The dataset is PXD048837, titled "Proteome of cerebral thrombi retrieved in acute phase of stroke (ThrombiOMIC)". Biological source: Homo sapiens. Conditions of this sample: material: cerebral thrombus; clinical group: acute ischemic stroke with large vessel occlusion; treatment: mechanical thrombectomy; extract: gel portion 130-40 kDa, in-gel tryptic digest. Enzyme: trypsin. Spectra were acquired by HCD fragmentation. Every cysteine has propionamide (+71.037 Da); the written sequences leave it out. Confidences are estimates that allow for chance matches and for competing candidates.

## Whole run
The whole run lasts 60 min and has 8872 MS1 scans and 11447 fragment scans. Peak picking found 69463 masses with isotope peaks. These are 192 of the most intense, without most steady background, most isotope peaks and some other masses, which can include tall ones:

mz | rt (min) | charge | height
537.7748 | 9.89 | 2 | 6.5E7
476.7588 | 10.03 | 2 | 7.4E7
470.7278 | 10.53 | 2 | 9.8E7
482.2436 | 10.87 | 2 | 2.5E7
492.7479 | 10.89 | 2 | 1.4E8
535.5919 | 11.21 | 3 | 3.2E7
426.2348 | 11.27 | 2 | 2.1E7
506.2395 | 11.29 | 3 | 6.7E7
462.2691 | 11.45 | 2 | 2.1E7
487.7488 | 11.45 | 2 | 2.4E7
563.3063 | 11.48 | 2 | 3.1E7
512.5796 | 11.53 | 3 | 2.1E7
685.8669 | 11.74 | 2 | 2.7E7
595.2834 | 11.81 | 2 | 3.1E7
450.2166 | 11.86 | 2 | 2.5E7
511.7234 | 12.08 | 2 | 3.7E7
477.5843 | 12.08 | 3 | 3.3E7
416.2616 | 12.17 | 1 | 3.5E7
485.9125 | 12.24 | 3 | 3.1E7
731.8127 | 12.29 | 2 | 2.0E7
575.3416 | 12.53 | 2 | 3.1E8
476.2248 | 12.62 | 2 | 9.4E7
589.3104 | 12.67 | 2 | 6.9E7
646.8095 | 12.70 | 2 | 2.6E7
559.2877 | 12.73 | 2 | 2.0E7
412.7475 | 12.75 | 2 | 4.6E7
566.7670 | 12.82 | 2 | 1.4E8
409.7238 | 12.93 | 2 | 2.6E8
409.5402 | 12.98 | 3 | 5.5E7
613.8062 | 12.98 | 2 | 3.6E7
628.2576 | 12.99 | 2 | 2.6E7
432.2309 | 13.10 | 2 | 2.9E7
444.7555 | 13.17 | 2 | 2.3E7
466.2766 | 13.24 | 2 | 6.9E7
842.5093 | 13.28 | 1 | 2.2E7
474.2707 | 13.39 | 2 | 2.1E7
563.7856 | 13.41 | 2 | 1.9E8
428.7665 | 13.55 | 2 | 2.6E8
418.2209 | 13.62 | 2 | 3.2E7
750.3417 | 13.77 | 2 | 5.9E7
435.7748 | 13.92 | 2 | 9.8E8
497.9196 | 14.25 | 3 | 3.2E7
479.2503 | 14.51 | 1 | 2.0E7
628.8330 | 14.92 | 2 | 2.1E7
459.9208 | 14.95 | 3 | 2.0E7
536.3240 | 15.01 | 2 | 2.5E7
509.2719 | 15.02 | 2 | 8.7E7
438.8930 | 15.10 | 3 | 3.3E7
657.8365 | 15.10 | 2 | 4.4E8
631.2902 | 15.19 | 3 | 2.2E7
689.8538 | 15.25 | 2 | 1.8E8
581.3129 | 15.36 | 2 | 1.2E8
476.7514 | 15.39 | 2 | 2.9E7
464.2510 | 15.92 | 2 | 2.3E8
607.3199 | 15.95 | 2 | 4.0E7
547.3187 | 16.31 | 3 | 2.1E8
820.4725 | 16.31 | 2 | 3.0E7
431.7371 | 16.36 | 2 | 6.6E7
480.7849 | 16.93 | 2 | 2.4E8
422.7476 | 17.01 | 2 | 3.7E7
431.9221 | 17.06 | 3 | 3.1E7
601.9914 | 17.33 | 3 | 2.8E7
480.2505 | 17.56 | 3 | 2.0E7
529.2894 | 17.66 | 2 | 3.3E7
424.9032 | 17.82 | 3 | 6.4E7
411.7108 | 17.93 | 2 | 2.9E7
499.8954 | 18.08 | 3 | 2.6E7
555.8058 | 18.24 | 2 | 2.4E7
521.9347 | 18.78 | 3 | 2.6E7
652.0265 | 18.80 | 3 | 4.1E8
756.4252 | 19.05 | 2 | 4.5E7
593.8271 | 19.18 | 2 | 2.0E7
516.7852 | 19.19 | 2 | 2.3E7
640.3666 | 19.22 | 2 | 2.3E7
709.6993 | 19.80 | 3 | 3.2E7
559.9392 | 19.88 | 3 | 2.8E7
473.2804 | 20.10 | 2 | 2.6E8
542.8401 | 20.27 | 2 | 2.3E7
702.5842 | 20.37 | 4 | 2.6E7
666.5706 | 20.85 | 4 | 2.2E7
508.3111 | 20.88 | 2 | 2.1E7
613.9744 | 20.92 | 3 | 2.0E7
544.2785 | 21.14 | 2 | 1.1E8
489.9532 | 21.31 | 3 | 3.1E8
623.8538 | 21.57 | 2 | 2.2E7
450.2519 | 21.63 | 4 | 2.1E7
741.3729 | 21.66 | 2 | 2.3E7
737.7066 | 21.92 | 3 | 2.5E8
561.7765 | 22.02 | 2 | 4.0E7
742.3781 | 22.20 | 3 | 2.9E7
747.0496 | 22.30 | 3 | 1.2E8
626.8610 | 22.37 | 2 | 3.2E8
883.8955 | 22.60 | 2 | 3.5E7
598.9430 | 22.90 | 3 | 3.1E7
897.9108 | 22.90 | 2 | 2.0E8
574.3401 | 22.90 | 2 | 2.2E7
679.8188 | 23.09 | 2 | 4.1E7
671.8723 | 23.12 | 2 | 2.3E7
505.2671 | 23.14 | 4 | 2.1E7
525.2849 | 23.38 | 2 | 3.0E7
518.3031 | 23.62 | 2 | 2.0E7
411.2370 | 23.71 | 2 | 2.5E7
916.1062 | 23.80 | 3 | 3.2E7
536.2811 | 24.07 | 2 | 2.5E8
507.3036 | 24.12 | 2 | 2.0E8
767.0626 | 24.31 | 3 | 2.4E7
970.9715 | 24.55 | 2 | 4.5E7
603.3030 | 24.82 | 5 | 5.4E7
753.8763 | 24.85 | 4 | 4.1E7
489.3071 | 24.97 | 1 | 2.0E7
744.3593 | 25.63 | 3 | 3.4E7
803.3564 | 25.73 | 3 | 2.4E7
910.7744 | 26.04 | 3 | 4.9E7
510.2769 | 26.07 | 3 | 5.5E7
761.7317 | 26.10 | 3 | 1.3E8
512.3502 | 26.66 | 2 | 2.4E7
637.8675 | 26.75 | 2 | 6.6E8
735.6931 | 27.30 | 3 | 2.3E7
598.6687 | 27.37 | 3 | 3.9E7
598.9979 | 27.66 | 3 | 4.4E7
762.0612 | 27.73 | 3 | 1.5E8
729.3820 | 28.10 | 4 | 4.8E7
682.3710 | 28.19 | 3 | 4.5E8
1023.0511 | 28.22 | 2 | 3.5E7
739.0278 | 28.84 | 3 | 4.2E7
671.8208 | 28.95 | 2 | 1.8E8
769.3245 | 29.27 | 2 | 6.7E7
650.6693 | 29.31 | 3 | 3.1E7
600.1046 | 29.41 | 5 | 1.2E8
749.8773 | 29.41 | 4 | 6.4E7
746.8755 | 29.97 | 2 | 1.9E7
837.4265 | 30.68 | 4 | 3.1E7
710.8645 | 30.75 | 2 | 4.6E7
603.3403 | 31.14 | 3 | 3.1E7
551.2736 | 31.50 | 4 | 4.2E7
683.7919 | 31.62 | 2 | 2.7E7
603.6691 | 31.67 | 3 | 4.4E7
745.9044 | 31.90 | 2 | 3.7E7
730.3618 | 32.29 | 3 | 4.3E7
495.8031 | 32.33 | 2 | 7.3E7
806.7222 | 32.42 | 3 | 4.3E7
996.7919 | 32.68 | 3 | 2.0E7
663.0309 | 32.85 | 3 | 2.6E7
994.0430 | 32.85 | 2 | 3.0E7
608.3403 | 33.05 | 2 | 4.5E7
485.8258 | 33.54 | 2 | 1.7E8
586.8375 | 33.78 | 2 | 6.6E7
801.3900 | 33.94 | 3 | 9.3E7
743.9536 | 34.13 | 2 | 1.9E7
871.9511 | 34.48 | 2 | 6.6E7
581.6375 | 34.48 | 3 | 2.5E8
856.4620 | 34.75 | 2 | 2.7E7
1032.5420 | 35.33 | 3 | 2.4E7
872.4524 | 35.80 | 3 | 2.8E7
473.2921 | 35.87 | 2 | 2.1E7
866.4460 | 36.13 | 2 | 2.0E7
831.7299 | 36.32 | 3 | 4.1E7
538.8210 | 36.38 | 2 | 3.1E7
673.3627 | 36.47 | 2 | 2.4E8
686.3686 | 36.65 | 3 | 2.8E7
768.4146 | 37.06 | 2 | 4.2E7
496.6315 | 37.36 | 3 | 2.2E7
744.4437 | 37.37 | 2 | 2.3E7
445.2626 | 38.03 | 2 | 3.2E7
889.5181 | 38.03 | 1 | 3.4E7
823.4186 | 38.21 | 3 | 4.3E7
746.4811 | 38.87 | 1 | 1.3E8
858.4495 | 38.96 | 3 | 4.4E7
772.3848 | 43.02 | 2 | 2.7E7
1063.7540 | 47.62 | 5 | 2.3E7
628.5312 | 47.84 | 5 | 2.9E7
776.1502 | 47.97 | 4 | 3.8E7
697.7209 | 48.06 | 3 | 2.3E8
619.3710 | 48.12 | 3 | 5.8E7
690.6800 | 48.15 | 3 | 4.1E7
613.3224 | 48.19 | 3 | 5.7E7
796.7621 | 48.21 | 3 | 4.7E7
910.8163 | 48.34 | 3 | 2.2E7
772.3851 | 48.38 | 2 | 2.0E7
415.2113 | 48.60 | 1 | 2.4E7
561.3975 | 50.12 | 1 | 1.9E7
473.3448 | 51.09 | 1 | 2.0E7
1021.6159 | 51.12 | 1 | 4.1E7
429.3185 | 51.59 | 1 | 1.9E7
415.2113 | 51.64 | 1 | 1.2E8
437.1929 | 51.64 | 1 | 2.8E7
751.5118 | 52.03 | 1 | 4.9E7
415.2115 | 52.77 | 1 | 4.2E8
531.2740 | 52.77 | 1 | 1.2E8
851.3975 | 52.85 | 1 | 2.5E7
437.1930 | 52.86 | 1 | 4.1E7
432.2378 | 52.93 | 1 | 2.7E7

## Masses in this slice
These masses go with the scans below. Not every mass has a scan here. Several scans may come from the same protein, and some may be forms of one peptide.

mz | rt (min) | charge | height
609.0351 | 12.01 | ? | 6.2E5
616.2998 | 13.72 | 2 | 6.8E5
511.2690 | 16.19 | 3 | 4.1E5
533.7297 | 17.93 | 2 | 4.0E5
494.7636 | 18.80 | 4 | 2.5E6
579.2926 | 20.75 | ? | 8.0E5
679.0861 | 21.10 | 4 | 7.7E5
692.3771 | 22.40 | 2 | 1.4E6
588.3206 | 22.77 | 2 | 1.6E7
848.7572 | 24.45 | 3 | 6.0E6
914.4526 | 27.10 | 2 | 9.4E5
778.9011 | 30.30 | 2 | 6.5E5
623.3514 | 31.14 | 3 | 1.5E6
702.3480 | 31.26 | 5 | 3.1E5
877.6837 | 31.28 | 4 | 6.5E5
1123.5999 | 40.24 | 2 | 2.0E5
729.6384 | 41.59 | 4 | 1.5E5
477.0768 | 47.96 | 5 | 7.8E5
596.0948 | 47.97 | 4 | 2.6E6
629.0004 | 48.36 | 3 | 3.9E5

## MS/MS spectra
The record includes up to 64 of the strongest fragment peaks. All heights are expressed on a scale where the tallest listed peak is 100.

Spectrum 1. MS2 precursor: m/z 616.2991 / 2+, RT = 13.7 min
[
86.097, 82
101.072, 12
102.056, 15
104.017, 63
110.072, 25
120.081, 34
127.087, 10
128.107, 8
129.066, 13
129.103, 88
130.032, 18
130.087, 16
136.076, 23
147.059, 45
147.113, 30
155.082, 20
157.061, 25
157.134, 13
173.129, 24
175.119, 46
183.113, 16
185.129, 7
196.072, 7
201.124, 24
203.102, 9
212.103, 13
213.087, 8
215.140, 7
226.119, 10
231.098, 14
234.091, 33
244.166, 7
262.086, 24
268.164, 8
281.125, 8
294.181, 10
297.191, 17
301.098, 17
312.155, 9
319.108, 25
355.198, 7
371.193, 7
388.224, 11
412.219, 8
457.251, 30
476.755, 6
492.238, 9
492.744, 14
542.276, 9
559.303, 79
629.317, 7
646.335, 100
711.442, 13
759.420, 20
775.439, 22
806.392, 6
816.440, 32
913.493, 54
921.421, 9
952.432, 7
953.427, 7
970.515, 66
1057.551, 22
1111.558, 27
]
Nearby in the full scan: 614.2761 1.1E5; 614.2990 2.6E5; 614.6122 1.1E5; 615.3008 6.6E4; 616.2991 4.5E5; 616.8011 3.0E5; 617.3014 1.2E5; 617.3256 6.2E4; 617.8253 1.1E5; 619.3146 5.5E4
Peaks accounted for: 175.119 -> y1, 559.303 -> y5, 646.335 -> y6, 759.420 -> y7, 816.440 -> y8, 913.493 -> y9, 457.251 -> y9 2+, 970.515 -> y10, 1057.551 -> y11, 262.086 -> b2, 319.108 -> b3, 542.276 -> y5-NH3, 476.755 -> y10-H2O 2+, 301.098 -> b3-H2O, 147.059 -> a1, 234.091 -> a2, 127.087 -> internal-GP-CO, 155.082 -> internal-GP, 173.129 -> internal-LS-CO, 183.113 -> internal-LS-H2O, 201.124 -> internal-LS, 212.103 -> internal-GPG, 268.164 -> internal-PGL, 355.198 -> internal-PGLS, 86.097 -> imm. L/I
Peptide matches:
1. CSGPGLSPGMVR [confident]
From: Filamin-A (FLNA, P21333)

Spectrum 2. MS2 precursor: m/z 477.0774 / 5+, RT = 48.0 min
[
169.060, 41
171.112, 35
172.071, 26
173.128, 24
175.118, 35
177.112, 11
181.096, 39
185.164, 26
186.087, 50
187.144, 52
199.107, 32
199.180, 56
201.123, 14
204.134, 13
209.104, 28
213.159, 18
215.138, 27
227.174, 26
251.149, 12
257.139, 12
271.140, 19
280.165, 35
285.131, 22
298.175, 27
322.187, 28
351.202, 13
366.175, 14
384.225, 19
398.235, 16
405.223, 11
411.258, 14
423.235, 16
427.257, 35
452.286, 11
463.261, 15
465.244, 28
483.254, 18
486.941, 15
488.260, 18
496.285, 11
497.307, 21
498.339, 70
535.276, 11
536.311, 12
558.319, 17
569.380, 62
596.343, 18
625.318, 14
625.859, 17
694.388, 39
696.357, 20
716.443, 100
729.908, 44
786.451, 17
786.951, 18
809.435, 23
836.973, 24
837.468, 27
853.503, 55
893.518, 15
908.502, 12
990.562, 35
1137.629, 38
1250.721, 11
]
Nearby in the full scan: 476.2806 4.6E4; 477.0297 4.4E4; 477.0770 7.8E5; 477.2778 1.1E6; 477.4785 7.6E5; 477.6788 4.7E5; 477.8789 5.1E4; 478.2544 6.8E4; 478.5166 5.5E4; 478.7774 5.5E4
Peaks accounted for: 175.118 -> y1, 498.339 -> y4, 569.380 -> y5, 716.443 -> y6, 853.503 -> y7, 427.257 -> y7 2+, 990.562 -> y8, 1137.629 -> y9, 1250.721 -> y10, 625.859 -> y10 2+, 694.388 -> y11 2+, 463.261 -> y11 3+, 729.908 -> y12 2+, 486.941 -> y12 3+, 786.451 -> y13 2+, 836.973 -> y14 2+, 558.319 -> y14 3+, 893.518 -> y15 2+, 186.087 -> b2, 483.254 -> b5, 596.343 -> b6, 169.060 -> b2-NH3, 366.175 -> b4-H2O, 465.244 -> b5-H2O, 171.112 -> internal-PT-CO, 173.128 -> internal-TV-CO, 181.096 -> internal-PT-H2O, 185.164 -> internal-VL-CO, 187.144 -> internal-LT-CO, 199.107 -> internal-PT, 199.180 -> internal-LL-CO, 201.123 -> internal-TV, 209.104 -> internal-AH, 213.159 -> internal-VL, 215.138 -> internal-LT, 227.174 -> internal-LL, 251.149 -> internal-HI, 280.165 -> internal-PTV-H2O, 298.175 -> internal-PTV, 322.187 -> internal-LAH, 411.258 -> internal-PTVL, 423.235 -> internal-TLAH, 535.276 -> internal-HIFH, 786.951 -> y13 2+ isotope, 837.468 -> y14 2+ isotope
Peptide matches:
1. GQPTVLLTLAHIFHHFAPLLR [confident]
From: E3 ubiquitin-protein ligase RNF123 (RNF123, Q5XPI4)

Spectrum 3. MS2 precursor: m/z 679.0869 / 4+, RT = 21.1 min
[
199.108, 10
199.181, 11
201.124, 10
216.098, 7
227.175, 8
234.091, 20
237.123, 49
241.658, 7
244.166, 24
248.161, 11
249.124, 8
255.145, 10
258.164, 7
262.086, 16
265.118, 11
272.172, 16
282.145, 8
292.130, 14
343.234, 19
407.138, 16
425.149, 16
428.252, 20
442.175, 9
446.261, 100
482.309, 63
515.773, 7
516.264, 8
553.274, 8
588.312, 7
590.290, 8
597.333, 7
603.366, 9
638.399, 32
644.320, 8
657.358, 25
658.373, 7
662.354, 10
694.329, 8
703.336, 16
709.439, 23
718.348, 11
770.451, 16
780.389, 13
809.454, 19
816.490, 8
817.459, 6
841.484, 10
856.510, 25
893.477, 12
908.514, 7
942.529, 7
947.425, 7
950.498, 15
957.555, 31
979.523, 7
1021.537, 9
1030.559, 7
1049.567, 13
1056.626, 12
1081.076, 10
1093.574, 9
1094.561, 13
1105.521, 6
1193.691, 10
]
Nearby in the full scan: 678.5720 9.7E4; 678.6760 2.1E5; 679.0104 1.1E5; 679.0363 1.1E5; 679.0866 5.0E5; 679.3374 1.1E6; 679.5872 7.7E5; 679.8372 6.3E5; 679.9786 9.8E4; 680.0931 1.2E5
Peaks accounted for: 272.172 -> y2, 482.309 -> y4, 241.658 -> y4 2+, 638.399 -> y6, 709.439 -> y7, 856.510 -> y8, 957.555 -> y9, 1056.626 -> y10, 1193.691 -> y11, 1081.076 -> y20 2+, 262.086 -> b2, 425.149 -> b3, 255.145 -> y2-NH3, 407.138 -> b3-H2O, 234.091 -> a2
Peptide matches:
1. CSYQPTM(+15.99)EGVHTVHVTFAGVPIPR [confident]
From: Filamin-A (FLNA, P21333)

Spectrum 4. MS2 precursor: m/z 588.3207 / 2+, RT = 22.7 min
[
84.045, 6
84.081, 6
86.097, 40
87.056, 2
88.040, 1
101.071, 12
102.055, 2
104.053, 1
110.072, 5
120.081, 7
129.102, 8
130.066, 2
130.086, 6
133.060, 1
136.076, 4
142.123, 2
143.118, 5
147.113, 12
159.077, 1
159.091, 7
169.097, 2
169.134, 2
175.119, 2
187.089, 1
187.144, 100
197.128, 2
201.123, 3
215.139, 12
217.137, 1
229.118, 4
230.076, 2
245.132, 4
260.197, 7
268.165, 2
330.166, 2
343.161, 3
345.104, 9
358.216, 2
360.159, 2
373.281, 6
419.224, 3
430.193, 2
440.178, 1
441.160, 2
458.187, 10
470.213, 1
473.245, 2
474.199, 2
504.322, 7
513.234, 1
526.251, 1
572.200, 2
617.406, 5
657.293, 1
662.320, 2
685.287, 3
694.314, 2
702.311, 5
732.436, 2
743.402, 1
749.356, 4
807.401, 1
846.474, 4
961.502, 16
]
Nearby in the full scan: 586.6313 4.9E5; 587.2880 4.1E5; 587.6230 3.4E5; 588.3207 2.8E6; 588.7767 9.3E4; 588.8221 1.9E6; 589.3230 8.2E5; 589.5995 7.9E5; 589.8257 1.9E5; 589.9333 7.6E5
Peaks accounted for: 147.113 -> y1, 749.356 -> y7, 961.502 -> y9, 215.139 -> b2, 129.102 -> y1-H2O, 130.086 -> y1-NH3, 197.128 -> b2-H2O, 187.144 -> a2, 84.081 -> imm. K-NH3, 86.097 -> imm. L/I, 88.040 -> imm. D, 104.053 -> imm. M
Peptide matches:
1. TLVLVSPGDM(+15.99)K [likely]
From: Tau-tubulin kinase 1 (TTBK1, Q5TCY1), if the peptide is right

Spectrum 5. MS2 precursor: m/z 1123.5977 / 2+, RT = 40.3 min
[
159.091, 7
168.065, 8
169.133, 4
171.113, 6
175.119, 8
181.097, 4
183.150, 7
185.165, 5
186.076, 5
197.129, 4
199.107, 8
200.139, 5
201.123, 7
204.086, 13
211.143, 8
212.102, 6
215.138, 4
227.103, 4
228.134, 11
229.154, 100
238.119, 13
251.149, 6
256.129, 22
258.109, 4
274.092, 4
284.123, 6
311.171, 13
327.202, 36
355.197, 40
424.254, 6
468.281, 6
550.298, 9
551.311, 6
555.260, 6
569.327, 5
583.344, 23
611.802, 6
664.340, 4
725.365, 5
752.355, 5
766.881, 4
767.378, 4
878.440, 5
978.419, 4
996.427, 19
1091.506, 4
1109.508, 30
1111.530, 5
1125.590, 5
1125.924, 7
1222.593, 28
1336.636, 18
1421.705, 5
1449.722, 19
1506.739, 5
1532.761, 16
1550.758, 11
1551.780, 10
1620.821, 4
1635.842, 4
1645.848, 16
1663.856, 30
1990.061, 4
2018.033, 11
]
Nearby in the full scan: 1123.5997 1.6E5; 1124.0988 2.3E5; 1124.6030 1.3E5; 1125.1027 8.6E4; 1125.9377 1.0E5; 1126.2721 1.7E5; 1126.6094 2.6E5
Peaks accounted for: 229.154 -> y2, 583.344 -> y6, 251.149 -> b2, 550.298 -> b5, 752.355 -> b7, 996.427 -> b9, 1109.508 -> b10, 555.260 -> b10 2+, 1222.593 -> b11, 611.802 -> b11 2+, 1336.636 -> b12, 1449.722 -> b13, 725.365 -> b13 2+, 1550.758 -> b14, 1663.856 -> b15, 2018.033 -> b19, 211.143 -> y2-H2O, 468.281 -> y5-H2O, 978.419 -> b9-H2O, 1091.506 -> b10-H2O, 1532.761 -> b14-H2O, 766.881 -> b14-H2O 2+, 767.378 -> b14-NH3 2+, 1645.848 -> b15-H2O, 169.133 -> internal-VP-CO, 171.113 -> internal-GI, 181.097 -> internal-PT-H2O, 197.129 -> internal-VP, 199.107 -> internal-PT, 200.139 -> internal-IN-CO, 201.123 -> internal-IS, 215.138 -> internal-IT, 228.134 -> internal-IN, 238.119 -> internal-PTG-H2O, 256.129 -> internal-PTG, 355.197 -> internal-PTGV
Peptide matches:
1. HLEGISDEDIINITLPTGVPI [confident]
From: Bisphosphoglycerate mutase (BPGM, P07738)

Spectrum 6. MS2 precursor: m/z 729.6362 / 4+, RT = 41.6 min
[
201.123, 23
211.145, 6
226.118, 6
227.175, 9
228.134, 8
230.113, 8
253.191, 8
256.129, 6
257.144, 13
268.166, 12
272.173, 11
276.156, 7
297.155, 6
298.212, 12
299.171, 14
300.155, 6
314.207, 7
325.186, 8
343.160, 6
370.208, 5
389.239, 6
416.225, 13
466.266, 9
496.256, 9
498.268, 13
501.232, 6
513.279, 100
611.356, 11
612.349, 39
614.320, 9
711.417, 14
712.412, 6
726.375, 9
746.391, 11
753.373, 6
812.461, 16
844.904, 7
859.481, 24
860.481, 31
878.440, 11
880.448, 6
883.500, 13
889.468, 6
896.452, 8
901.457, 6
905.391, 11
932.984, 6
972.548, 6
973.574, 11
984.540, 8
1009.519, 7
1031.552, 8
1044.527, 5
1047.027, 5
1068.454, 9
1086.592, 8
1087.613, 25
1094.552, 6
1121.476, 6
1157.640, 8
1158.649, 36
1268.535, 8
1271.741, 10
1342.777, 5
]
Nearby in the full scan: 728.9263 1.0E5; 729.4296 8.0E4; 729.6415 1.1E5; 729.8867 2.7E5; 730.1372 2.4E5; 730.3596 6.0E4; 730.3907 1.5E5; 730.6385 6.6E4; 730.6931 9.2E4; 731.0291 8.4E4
Peaks accounted for: 416.225 -> y4, 513.279 -> y5, 257.144 -> y5 2+, 612.349 -> y6, 711.417 -> y7, 812.461 -> y8, 883.500 -> y9, 984.540 -> y10, 889.468 -> y17 2+, 932.984 -> y18 2+, 501.232 -> b6, 614.320 -> b7, 496.256 -> y5-NH3, 226.118 -> b3-H2O, 297.155 -> b4-H2O, 230.113 -> internal-SAA, 300.155 -> internal-ADI, 314.207 -> internal-LSL, 325.186 -> internal-PIN
Peptide matches:
1. VGSAADIPINISETDLSLLTATVVPPSGR plus a sodium ion in place of a proton (+21.982 Da), site not determined [possible]
From: Filamin-A (FLNA, P21333), if the peptide is right

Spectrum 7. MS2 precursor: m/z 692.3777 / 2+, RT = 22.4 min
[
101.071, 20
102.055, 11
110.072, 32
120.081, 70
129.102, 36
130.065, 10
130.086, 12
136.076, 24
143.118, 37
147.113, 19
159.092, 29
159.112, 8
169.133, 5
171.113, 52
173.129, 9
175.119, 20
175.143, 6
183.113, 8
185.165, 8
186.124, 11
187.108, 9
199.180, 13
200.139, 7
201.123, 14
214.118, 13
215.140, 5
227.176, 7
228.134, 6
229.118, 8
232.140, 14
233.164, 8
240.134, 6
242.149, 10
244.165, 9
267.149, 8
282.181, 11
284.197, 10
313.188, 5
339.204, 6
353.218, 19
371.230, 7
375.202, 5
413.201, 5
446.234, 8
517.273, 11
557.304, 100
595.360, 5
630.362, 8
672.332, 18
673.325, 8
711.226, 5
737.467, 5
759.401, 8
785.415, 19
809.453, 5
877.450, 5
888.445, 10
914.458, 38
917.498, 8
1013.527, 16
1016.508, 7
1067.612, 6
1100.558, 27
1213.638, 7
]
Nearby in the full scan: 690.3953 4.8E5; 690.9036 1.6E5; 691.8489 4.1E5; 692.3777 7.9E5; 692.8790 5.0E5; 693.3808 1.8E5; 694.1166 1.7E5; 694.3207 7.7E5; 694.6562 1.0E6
Peaks accounted for: 175.119 -> y1, 232.140 -> y2, 557.304 -> y5, 672.332 -> y6, 785.415 -> y7, 914.458 -> y8, 1013.527 -> y9, 1100.558 -> y10, 1213.638 -> y11, 171.113 -> b2, 284.197 -> b3, 371.230 -> b4, 353.218 -> b4-H2O, 143.118 -> a2, 159.112 -> internal-SV-CO, 173.129 -> internal-LS-CO, 183.113 -> internal-LS-H2O, 187.108 -> internal-SV, 201.123 -> internal-LS, 229.118 -> internal-VE, 102.055 -> imm. E
Peptide matches:
1. AVLSVELDPVEGR [confident]
From: E3 ubiquitin-protein ligase RNF123 (RNF123, Q5XPI4)

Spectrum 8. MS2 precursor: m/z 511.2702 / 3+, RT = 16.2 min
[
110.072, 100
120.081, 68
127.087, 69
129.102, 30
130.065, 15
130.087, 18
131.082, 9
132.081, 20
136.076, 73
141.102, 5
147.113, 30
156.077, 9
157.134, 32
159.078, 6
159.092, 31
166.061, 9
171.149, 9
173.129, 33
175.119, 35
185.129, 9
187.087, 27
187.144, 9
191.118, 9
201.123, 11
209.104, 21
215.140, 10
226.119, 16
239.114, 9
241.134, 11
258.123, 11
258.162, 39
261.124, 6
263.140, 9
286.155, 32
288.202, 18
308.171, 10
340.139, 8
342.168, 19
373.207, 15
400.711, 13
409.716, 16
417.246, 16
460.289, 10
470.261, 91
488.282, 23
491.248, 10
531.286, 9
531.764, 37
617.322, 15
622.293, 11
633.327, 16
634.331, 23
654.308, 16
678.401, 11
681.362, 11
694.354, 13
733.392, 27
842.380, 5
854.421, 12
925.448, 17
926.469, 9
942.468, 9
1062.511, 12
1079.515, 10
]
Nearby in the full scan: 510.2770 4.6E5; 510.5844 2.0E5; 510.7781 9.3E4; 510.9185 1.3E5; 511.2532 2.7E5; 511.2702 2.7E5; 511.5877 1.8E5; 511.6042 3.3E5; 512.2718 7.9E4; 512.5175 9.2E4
Peaks accounted for: 147.113 -> y1, 491.248 -> y4, 654.308 -> y5, 854.421 -> y7, 925.448 -> y8, 1062.511 -> y9, 531.764 -> y9 2+, 185.129 -> b2, 129.102 -> y1-H2O, 130.087 -> y1-NH3, 157.134 -> a2, 308.171 -> internal-VHA, 110.072 -> imm. H, 136.076 -> imm. Y, 159.092 -> imm. W
Peptide matches:
1. LAWVHATVYSQEK [confident]
From: E3 ubiquitin-protein ligase RNF123 (RNF123, Q5XPI4)

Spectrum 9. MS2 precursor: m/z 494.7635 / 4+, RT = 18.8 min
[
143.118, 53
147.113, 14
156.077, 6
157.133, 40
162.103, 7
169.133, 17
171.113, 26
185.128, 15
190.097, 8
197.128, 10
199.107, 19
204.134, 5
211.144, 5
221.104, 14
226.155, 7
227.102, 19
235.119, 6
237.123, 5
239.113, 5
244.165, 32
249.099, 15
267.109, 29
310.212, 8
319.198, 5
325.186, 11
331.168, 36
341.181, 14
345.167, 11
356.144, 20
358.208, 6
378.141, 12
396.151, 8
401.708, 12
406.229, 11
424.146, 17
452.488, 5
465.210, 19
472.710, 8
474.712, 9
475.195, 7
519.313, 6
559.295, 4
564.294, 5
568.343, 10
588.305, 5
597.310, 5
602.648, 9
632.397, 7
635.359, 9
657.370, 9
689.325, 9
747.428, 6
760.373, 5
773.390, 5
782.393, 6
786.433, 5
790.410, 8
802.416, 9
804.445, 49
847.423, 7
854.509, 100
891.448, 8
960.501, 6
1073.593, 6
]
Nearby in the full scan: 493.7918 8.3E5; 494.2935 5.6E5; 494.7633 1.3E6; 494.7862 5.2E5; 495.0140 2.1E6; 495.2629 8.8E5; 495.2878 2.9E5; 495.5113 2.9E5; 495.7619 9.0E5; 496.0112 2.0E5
Peaks accounted for: 147.113 -> y1, 1073.593 -> y9, 465.210 -> b4, 564.294 -> b5
Peptide matches:
1. MSFVVPNQTLPQLNIM(+15.99)K [possible]
From: Inositol polyphosphate 5-phosphatase OCRL (OCRL, Q01968), if the peptide is right
Another precursor seems to contribute: ALGDLISATK, 2+, precursor 494.79. Ions: 185.128 -> b2, 319.198 -> y3, 406.229 -> y4, 519.313 -> y5, 632.397 -> y6, 747.428 -> y7, 804.445 -> y8

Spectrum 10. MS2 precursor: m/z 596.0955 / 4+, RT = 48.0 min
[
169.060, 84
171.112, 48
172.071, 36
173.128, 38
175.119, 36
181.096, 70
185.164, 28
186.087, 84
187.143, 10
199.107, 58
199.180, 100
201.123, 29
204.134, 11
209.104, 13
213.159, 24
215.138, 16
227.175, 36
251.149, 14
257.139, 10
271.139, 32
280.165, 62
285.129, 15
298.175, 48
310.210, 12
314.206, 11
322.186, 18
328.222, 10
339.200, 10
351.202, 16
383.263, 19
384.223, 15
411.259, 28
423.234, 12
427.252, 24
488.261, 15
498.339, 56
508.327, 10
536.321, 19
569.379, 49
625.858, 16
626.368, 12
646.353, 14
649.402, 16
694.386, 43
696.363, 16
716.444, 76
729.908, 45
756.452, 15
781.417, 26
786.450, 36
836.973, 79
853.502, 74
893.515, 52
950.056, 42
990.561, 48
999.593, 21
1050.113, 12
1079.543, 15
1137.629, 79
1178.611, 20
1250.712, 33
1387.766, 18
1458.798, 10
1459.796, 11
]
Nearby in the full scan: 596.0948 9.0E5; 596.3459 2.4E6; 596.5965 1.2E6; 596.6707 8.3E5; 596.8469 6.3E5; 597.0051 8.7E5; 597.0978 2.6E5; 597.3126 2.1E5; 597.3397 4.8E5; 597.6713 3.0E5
The same neutral mass as scan 2, in a different charge state and at about the same time. Recurring here: scan 2's y9, y10, y10 2+, y11 2+, y12 2+, y13 2+, y14 2+ and y15 2+.
Peaks accounted for: 175.119 -> y1, 498.339 -> y4, 569.379 -> y5, 716.444 -> y6, 853.502 -> y7, 427.252 -> y7 2+, 990.561 -> y8, 1137.629 -> y9, 1250.712 -> y10, 625.858 -> y10 2+, 1387.766 -> y11, 694.386 -> y11 2+, 1458.798 -> y12, 729.908 -> y12 2+, 786.450 -> y13 2+, 836.973 -> y14 2+, 893.515 -> y15 2+, 950.056 -> y16 2+, 999.593 -> y17 2+, 1050.113 -> y18 2+, 186.087 -> b2, 169.060 -> b2-NH3, 171.112 -> internal-PT-CO, 173.128 -> internal-TV-CO, 181.096 -> internal-PT-H2O, 185.164 -> internal-VL-CO, 187.143 -> internal-LT-CO, 199.107 -> internal-PT, 199.180 -> internal-LL-CO, 201.123 -> internal-TV, 209.104 -> internal-AH, 213.159 -> internal-VL, 215.138 -> internal-LT, 227.175 -> internal-LL, 251.149 -> internal-HI, 280.165 -> internal-PTV-H2O, 298.175 -> internal-PTV, 310.210 -> internal-LLT-H2O, 314.206 -> internal-TVL, 322.186 -> internal-LAH, 328.222 -> internal-LLT, 411.259 -> internal-PTVL, 423.234 -> internal-TLAH, 1459.796 -> y12 isotope
Peptide matches:
1. GQPTVLLTLAHIFHHFAPLLR [confident]
From: E3 ubiquitin-protein ligase RNF123 (RNF123, Q5XPI4)

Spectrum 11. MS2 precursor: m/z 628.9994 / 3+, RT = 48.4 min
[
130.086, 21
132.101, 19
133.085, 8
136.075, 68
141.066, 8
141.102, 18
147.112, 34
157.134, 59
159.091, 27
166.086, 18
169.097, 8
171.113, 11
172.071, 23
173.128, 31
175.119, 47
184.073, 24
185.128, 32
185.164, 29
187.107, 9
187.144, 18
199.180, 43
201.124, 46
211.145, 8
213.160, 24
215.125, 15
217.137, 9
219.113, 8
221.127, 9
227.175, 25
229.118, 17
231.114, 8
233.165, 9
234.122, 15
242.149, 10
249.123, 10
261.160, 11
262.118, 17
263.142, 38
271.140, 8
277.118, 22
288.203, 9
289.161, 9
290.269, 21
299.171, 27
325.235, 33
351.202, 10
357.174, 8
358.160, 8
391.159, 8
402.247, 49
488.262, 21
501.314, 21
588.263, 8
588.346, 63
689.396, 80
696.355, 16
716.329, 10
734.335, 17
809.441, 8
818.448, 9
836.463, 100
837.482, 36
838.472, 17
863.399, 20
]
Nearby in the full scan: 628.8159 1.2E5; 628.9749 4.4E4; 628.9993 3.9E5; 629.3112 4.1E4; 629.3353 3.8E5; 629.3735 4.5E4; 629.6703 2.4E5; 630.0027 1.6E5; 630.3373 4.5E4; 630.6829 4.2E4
Peaks accounted for: 175.119 -> y1, 289.161 -> y2, 402.247 -> y3, 501.314 -> y4, 588.346 -> y5, 689.396 -> y6, 836.463 -> y7, 185.128 -> b2, 299.171 -> b3, 818.448 -> y7-H2O, 157.134 -> a2, 391.159 -> internal-NFE
Peptide matches:
1. ALNFEFDLVFTSVLNR [confident]
From: Bisphosphoglycerate mutase (BPGM, P07738)

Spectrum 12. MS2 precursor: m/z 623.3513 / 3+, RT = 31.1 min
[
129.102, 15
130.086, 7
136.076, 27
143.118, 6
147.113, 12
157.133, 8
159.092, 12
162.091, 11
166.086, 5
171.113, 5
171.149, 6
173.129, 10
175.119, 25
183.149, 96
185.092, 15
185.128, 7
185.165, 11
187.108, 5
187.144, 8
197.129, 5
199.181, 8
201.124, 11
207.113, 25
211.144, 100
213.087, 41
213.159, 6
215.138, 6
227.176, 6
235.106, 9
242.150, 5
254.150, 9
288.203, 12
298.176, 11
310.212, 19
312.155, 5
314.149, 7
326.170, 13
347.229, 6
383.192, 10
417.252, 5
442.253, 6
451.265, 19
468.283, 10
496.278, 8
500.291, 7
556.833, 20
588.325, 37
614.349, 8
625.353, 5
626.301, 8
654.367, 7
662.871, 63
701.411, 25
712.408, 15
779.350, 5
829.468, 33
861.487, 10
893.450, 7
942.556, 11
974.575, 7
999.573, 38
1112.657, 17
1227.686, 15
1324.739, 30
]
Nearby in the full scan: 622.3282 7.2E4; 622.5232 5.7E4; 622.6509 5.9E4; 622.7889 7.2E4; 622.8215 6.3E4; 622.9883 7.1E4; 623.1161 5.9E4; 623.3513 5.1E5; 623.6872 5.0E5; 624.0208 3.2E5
Peaks accounted for: 175.119 -> y1, 288.203 -> y2, 451.265 -> y3, 588.325 -> y4, 701.411 -> y5, 829.468 -> y6, 942.556 -> y7, 999.573 -> y8, 500.291 -> y8 2+, 1112.657 -> y9, 556.833 -> y9 2+, 1227.686 -> y10, 614.349 -> y10 2+, 1324.739 -> y11, 662.871 -> y11 2+, 712.408 -> y12 2+, 235.106 -> b2, 314.149 -> b3-H2O, 207.113 -> a2, 143.118 -> internal-LG-CO, 171.113 -> internal-LG, 183.149 -> internal-PI-CO, 185.092 -> internal-SP, 185.165 -> internal-IV-CO, 197.129 -> internal-VP, 211.144 -> internal-PI, 213.087 -> internal-PD, 213.159 -> internal-IV, 242.150 -> internal-LQ, 298.176 -> internal-SPI, 310.212 -> internal-PIV, 312.155 -> internal-VPD, 326.170 -> internal-PDL, 383.192 -> internal-PDLG, 496.278 -> internal-PDLGL, 136.076 -> imm. Y
Peptide matches:
1. FSPIVPDLGLQIHYLR [confident]
From: E3 ubiquitin-protein ligase RNF123 (RNF123, Q5XPI4)

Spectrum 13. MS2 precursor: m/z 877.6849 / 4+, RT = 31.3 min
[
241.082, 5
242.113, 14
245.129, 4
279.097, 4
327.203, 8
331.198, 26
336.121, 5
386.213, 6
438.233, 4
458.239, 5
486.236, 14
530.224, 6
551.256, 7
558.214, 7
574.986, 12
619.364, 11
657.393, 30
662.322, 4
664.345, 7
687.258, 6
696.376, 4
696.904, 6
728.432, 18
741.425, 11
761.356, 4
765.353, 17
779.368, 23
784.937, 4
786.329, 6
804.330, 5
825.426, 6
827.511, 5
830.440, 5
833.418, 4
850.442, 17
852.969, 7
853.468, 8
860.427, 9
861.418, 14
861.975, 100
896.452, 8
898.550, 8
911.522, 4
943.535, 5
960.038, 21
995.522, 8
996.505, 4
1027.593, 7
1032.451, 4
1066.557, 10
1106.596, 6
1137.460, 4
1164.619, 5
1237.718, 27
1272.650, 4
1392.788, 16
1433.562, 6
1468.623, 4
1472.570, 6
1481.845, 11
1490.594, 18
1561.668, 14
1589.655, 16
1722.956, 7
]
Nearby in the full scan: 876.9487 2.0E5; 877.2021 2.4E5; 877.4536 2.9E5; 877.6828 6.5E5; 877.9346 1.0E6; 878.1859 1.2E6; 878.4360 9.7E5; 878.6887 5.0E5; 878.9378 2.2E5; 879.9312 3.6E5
Peaks accounted for: 331.198 -> y3, 657.393 -> y6, 728.432 -> y7, 827.511 -> y8, 898.550 -> y9, 1027.593 -> y10, 1237.718 -> y12, 619.364 -> y12 2+, 1481.845 -> y14, 741.425 -> y14 2+, 784.937 -> y15 2+, 1722.956 -> y17, 861.975 -> y17 2+, 574.986 -> y17 3+, 911.522 -> y18 2+, 960.038 -> y19 2+, 1106.596 -> y22 2+, 804.330 -> b7, 1032.451 -> b9, 1433.562 -> b12, 1490.594 -> b13, 1589.655 -> b14, 852.969 -> y17-H2O 2+, 853.468 -> y17-NH3 2+, 241.082 -> b2-H2O, 558.214 -> b5-H2O, 687.258 -> b6-H2O, 786.329 -> b7-H2O, 1472.570 -> b13-H2O, 1561.668 -> a14, 242.113 -> internal-PGS, 245.129 -> internal-PF, 327.203 -> internal-PTK, 438.233 -> internal-PVPGS, 486.236 -> internal-PGSPF
Peptide matches:
1. EEGPYEVEVTYDGVPVPGSPFPLEAVAPTKPSK, carrying a sodium ion in place of a proton (+21.982 Da) at an undetermined site [probable]
From: Filamin-A (FLNA, P21333)

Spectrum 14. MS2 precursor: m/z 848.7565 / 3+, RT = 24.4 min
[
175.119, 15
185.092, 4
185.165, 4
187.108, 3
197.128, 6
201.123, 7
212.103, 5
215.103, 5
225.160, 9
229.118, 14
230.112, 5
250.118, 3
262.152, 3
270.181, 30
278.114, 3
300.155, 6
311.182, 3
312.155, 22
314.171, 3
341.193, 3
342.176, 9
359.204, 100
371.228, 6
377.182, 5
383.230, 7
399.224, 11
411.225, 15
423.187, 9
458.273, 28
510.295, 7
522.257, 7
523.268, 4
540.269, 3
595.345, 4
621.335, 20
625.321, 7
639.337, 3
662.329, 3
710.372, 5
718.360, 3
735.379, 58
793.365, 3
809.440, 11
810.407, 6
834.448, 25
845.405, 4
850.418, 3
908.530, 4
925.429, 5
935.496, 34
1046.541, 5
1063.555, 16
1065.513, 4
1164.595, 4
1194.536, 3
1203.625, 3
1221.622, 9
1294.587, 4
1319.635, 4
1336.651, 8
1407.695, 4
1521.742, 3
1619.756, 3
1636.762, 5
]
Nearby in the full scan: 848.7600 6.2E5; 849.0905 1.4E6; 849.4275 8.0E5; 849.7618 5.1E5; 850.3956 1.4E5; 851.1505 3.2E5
Peaks accounted for: 175.119 -> y1, 262.152 -> y2, 359.204 -> y3, 458.273 -> y4, 621.335 -> y5, 735.379 -> y6, 834.448 -> y7, 935.496 -> y8, 1063.555 -> y9, 1164.595 -> y10, 1221.622 -> y11, 1336.651 -> y12, 1407.695 -> y13, 1521.742 -> y14, 1636.762 -> y15, 270.181 -> b3, 399.224 -> b4, 595.345 -> b6, 710.372 -> b7, 809.440 -> b8, 341.193 -> y3-H2O, 342.176 -> y3-NH3, 1319.635 -> y12-NH3, 371.228 -> a4, 185.092 -> internal-PS, 187.108 -> internal-VD-CO, 197.128 -> internal-PV, 201.123 -> internal-TV, 212.103 -> internal-TQ-H2O, 215.103 -> internal-VD, 229.118 -> internal-VE, 230.112 -> internal-TQ, 250.118 -> internal-NY-CO, 278.114 -> internal-NY, 312.155 -> internal-PVD, 314.171 -> internal-VDV, 377.182 -> internal-VNY, 411.225 -> internal-PVDV, 510.295 -> internal-PVDVV, 625.321 -> internal-PVDVVD
Peptide matches:
1. GLVEPVDVVDNADGTQTVNYVPSR [confident]
From: Filamin-A (FLNA, P21333)

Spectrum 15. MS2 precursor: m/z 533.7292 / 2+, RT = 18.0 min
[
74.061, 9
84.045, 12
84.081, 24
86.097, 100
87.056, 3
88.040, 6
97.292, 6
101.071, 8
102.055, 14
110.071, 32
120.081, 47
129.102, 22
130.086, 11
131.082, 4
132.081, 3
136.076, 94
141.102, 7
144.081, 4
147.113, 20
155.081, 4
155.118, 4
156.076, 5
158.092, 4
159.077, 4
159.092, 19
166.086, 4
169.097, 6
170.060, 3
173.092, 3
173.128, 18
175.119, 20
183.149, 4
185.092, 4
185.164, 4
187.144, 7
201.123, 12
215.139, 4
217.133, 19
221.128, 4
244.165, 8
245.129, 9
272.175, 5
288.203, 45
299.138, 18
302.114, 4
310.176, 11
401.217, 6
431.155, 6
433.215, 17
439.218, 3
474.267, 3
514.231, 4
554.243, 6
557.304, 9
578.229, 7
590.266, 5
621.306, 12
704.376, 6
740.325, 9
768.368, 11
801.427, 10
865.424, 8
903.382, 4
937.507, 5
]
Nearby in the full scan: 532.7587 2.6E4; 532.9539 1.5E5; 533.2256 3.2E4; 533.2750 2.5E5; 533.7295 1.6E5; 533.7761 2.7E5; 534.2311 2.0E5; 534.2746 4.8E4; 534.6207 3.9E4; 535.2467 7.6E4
Peaks accounted for: 147.113 -> y1, 310.176 -> y2, 439.218 -> y3, 554.243 -> y4, 740.325 -> y5, 903.382 -> y6, 129.102 -> y1-H2O, 130.086 -> y1-NH3, 299.138 -> a2, 431.155 -> internal-WDE, 84.045 -> imm. E-H2O, 84.081 -> imm. K-NH3, 88.040 -> imm. D, 102.055 -> imm. E, 136.076 -> imm. Y, 159.092 -> imm. W
Peptide matches:
1. YYWDEYK [confident]
From: E3 ubiquitin-protein ligase RNF123 (RNF123, Q5XPI4)

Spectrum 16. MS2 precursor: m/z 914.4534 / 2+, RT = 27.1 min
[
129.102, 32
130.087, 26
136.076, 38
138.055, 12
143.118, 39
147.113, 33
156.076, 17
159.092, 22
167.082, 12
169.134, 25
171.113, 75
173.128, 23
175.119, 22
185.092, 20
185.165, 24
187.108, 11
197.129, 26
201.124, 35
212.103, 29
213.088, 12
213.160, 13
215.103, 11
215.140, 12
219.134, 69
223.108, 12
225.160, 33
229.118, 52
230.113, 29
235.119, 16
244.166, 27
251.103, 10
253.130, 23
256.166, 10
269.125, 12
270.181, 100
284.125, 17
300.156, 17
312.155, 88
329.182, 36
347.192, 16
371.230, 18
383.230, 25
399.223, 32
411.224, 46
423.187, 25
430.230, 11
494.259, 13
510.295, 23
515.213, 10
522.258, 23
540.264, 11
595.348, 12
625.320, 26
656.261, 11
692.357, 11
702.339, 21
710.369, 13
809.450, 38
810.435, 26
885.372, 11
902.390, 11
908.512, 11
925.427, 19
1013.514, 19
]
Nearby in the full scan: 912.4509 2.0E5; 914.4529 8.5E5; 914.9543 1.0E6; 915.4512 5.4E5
Compared with scan 14, this peptide measures about 716.36 Da lighter. Recurring here: scan 14's b3, b4, b6, b7 and b8. Shifted by that mass: that scan's y8 to 219.134 (y2 here), y9 to 347.192 (y3 here).
Peaks accounted for: 219.134 -> y2, 347.192 -> y3, 171.113 -> b2, 270.181 -> b3, 399.223 -> b4, 595.348 -> b6, 710.369 -> b7, 809.450 -> b8, 908.512 -> b9, 201.124 -> y2-H2O, 329.182 -> y3-H2O, 430.230 -> y4-H2O, 902.390 -> y9-H2O, 692.357 -> b7-H2O, 143.118 -> a2, 371.230 -> a4, 312.155 -> internal-PVD, 411.224 -> internal-PVDV, 510.295 -> internal-PVDVV, 625.320 -> internal-PVDVVD
Peptide matches:
1. GLVEPVDVVDNADGTQTV [confident]
From: Filamin-A (FLNA, P21333)

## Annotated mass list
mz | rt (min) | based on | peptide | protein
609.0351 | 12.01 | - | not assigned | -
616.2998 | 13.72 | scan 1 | CSGPGLSPGMVR | FLNA
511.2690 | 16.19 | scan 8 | LAWVHATVYSQEK | RNF123
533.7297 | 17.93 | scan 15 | YYWDEYK | RNF123
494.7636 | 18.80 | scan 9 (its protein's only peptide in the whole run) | MSFVVPNQTLPQLNIM(+15.99)K (only a guess) | OCRL, if the peptide is right (rests on one peptide)
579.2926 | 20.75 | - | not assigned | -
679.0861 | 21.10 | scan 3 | CSYQPTM(+15.99)EGVHTVHVTFAGVPIPR | FLNA
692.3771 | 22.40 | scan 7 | AVLSVELDPVEGR | RNF123
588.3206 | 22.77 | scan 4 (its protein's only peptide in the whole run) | TLVLVSPGDM(+15.99)K (uncertain) | TTBK1, if the peptide is right (rests on one peptide)
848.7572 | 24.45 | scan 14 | GLVEPVDVVDNADGTQTVNYVPSR | FLNA
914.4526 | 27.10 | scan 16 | GLVEPVDVVDNADGTQTV | FLNA
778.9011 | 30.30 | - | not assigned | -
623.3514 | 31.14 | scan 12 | FSPIVPDLGLQIHYLR | RNF123
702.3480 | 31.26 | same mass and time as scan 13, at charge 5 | EEGPYEVEVTYDGVPVPGSPFPLEAVAPTKPSK + a sodium ion in place of a proton (+21.982 Da) (site open) | FLNA
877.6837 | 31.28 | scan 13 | EEGPYEVEVTYDGVPVPGSPFPLEAVAPTKPSK, carrying a sodium ion in place of a proton (+21.982 Da) at an undetermined site | FLNA
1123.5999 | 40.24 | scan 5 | HLEGISDEDIINITLPTGVPI | BPGM
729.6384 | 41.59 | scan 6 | VGSAADIPINISETDLSLLTATVVPPSGR + a sodium ion in place of a proton (+21.982 Da) (site open) (only a guess) | FLNA, if the peptide is right
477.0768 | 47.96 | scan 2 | GQPTVLLTLAHIFHHFAPLLR | RNF123
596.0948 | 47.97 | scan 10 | GQPTVLLTLAHIFHHFAPLLR | RNF123
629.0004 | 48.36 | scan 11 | ALNFEFDLVFTSVLNR | BPGM

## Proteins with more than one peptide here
- Scans 1, 3, 13, 14 and 16: 5 peptides of Filamin-A (FLNA, P21333). These scans cover residues 444-467, 1037-1069, 1453-1464 and 1492-1515 of its 2647 residues. Scan 6 may belong here too.
- Scans 2, 7, 8, 10, 12 and 15: 5 peptides of E3 ubiquitin-protein ligase RNF123 (RNF123, Q5XPI4). These scans cover residues 284-296, 309-329, 391-406, 567-573 and 822-834 of its 1314 residues.
- Scans 5 and 11: 2 peptides of Bisphosphoglycerate mutase (BPGM, P07738). These scans cover residues 47-62 and 198-218 of its 259 residues.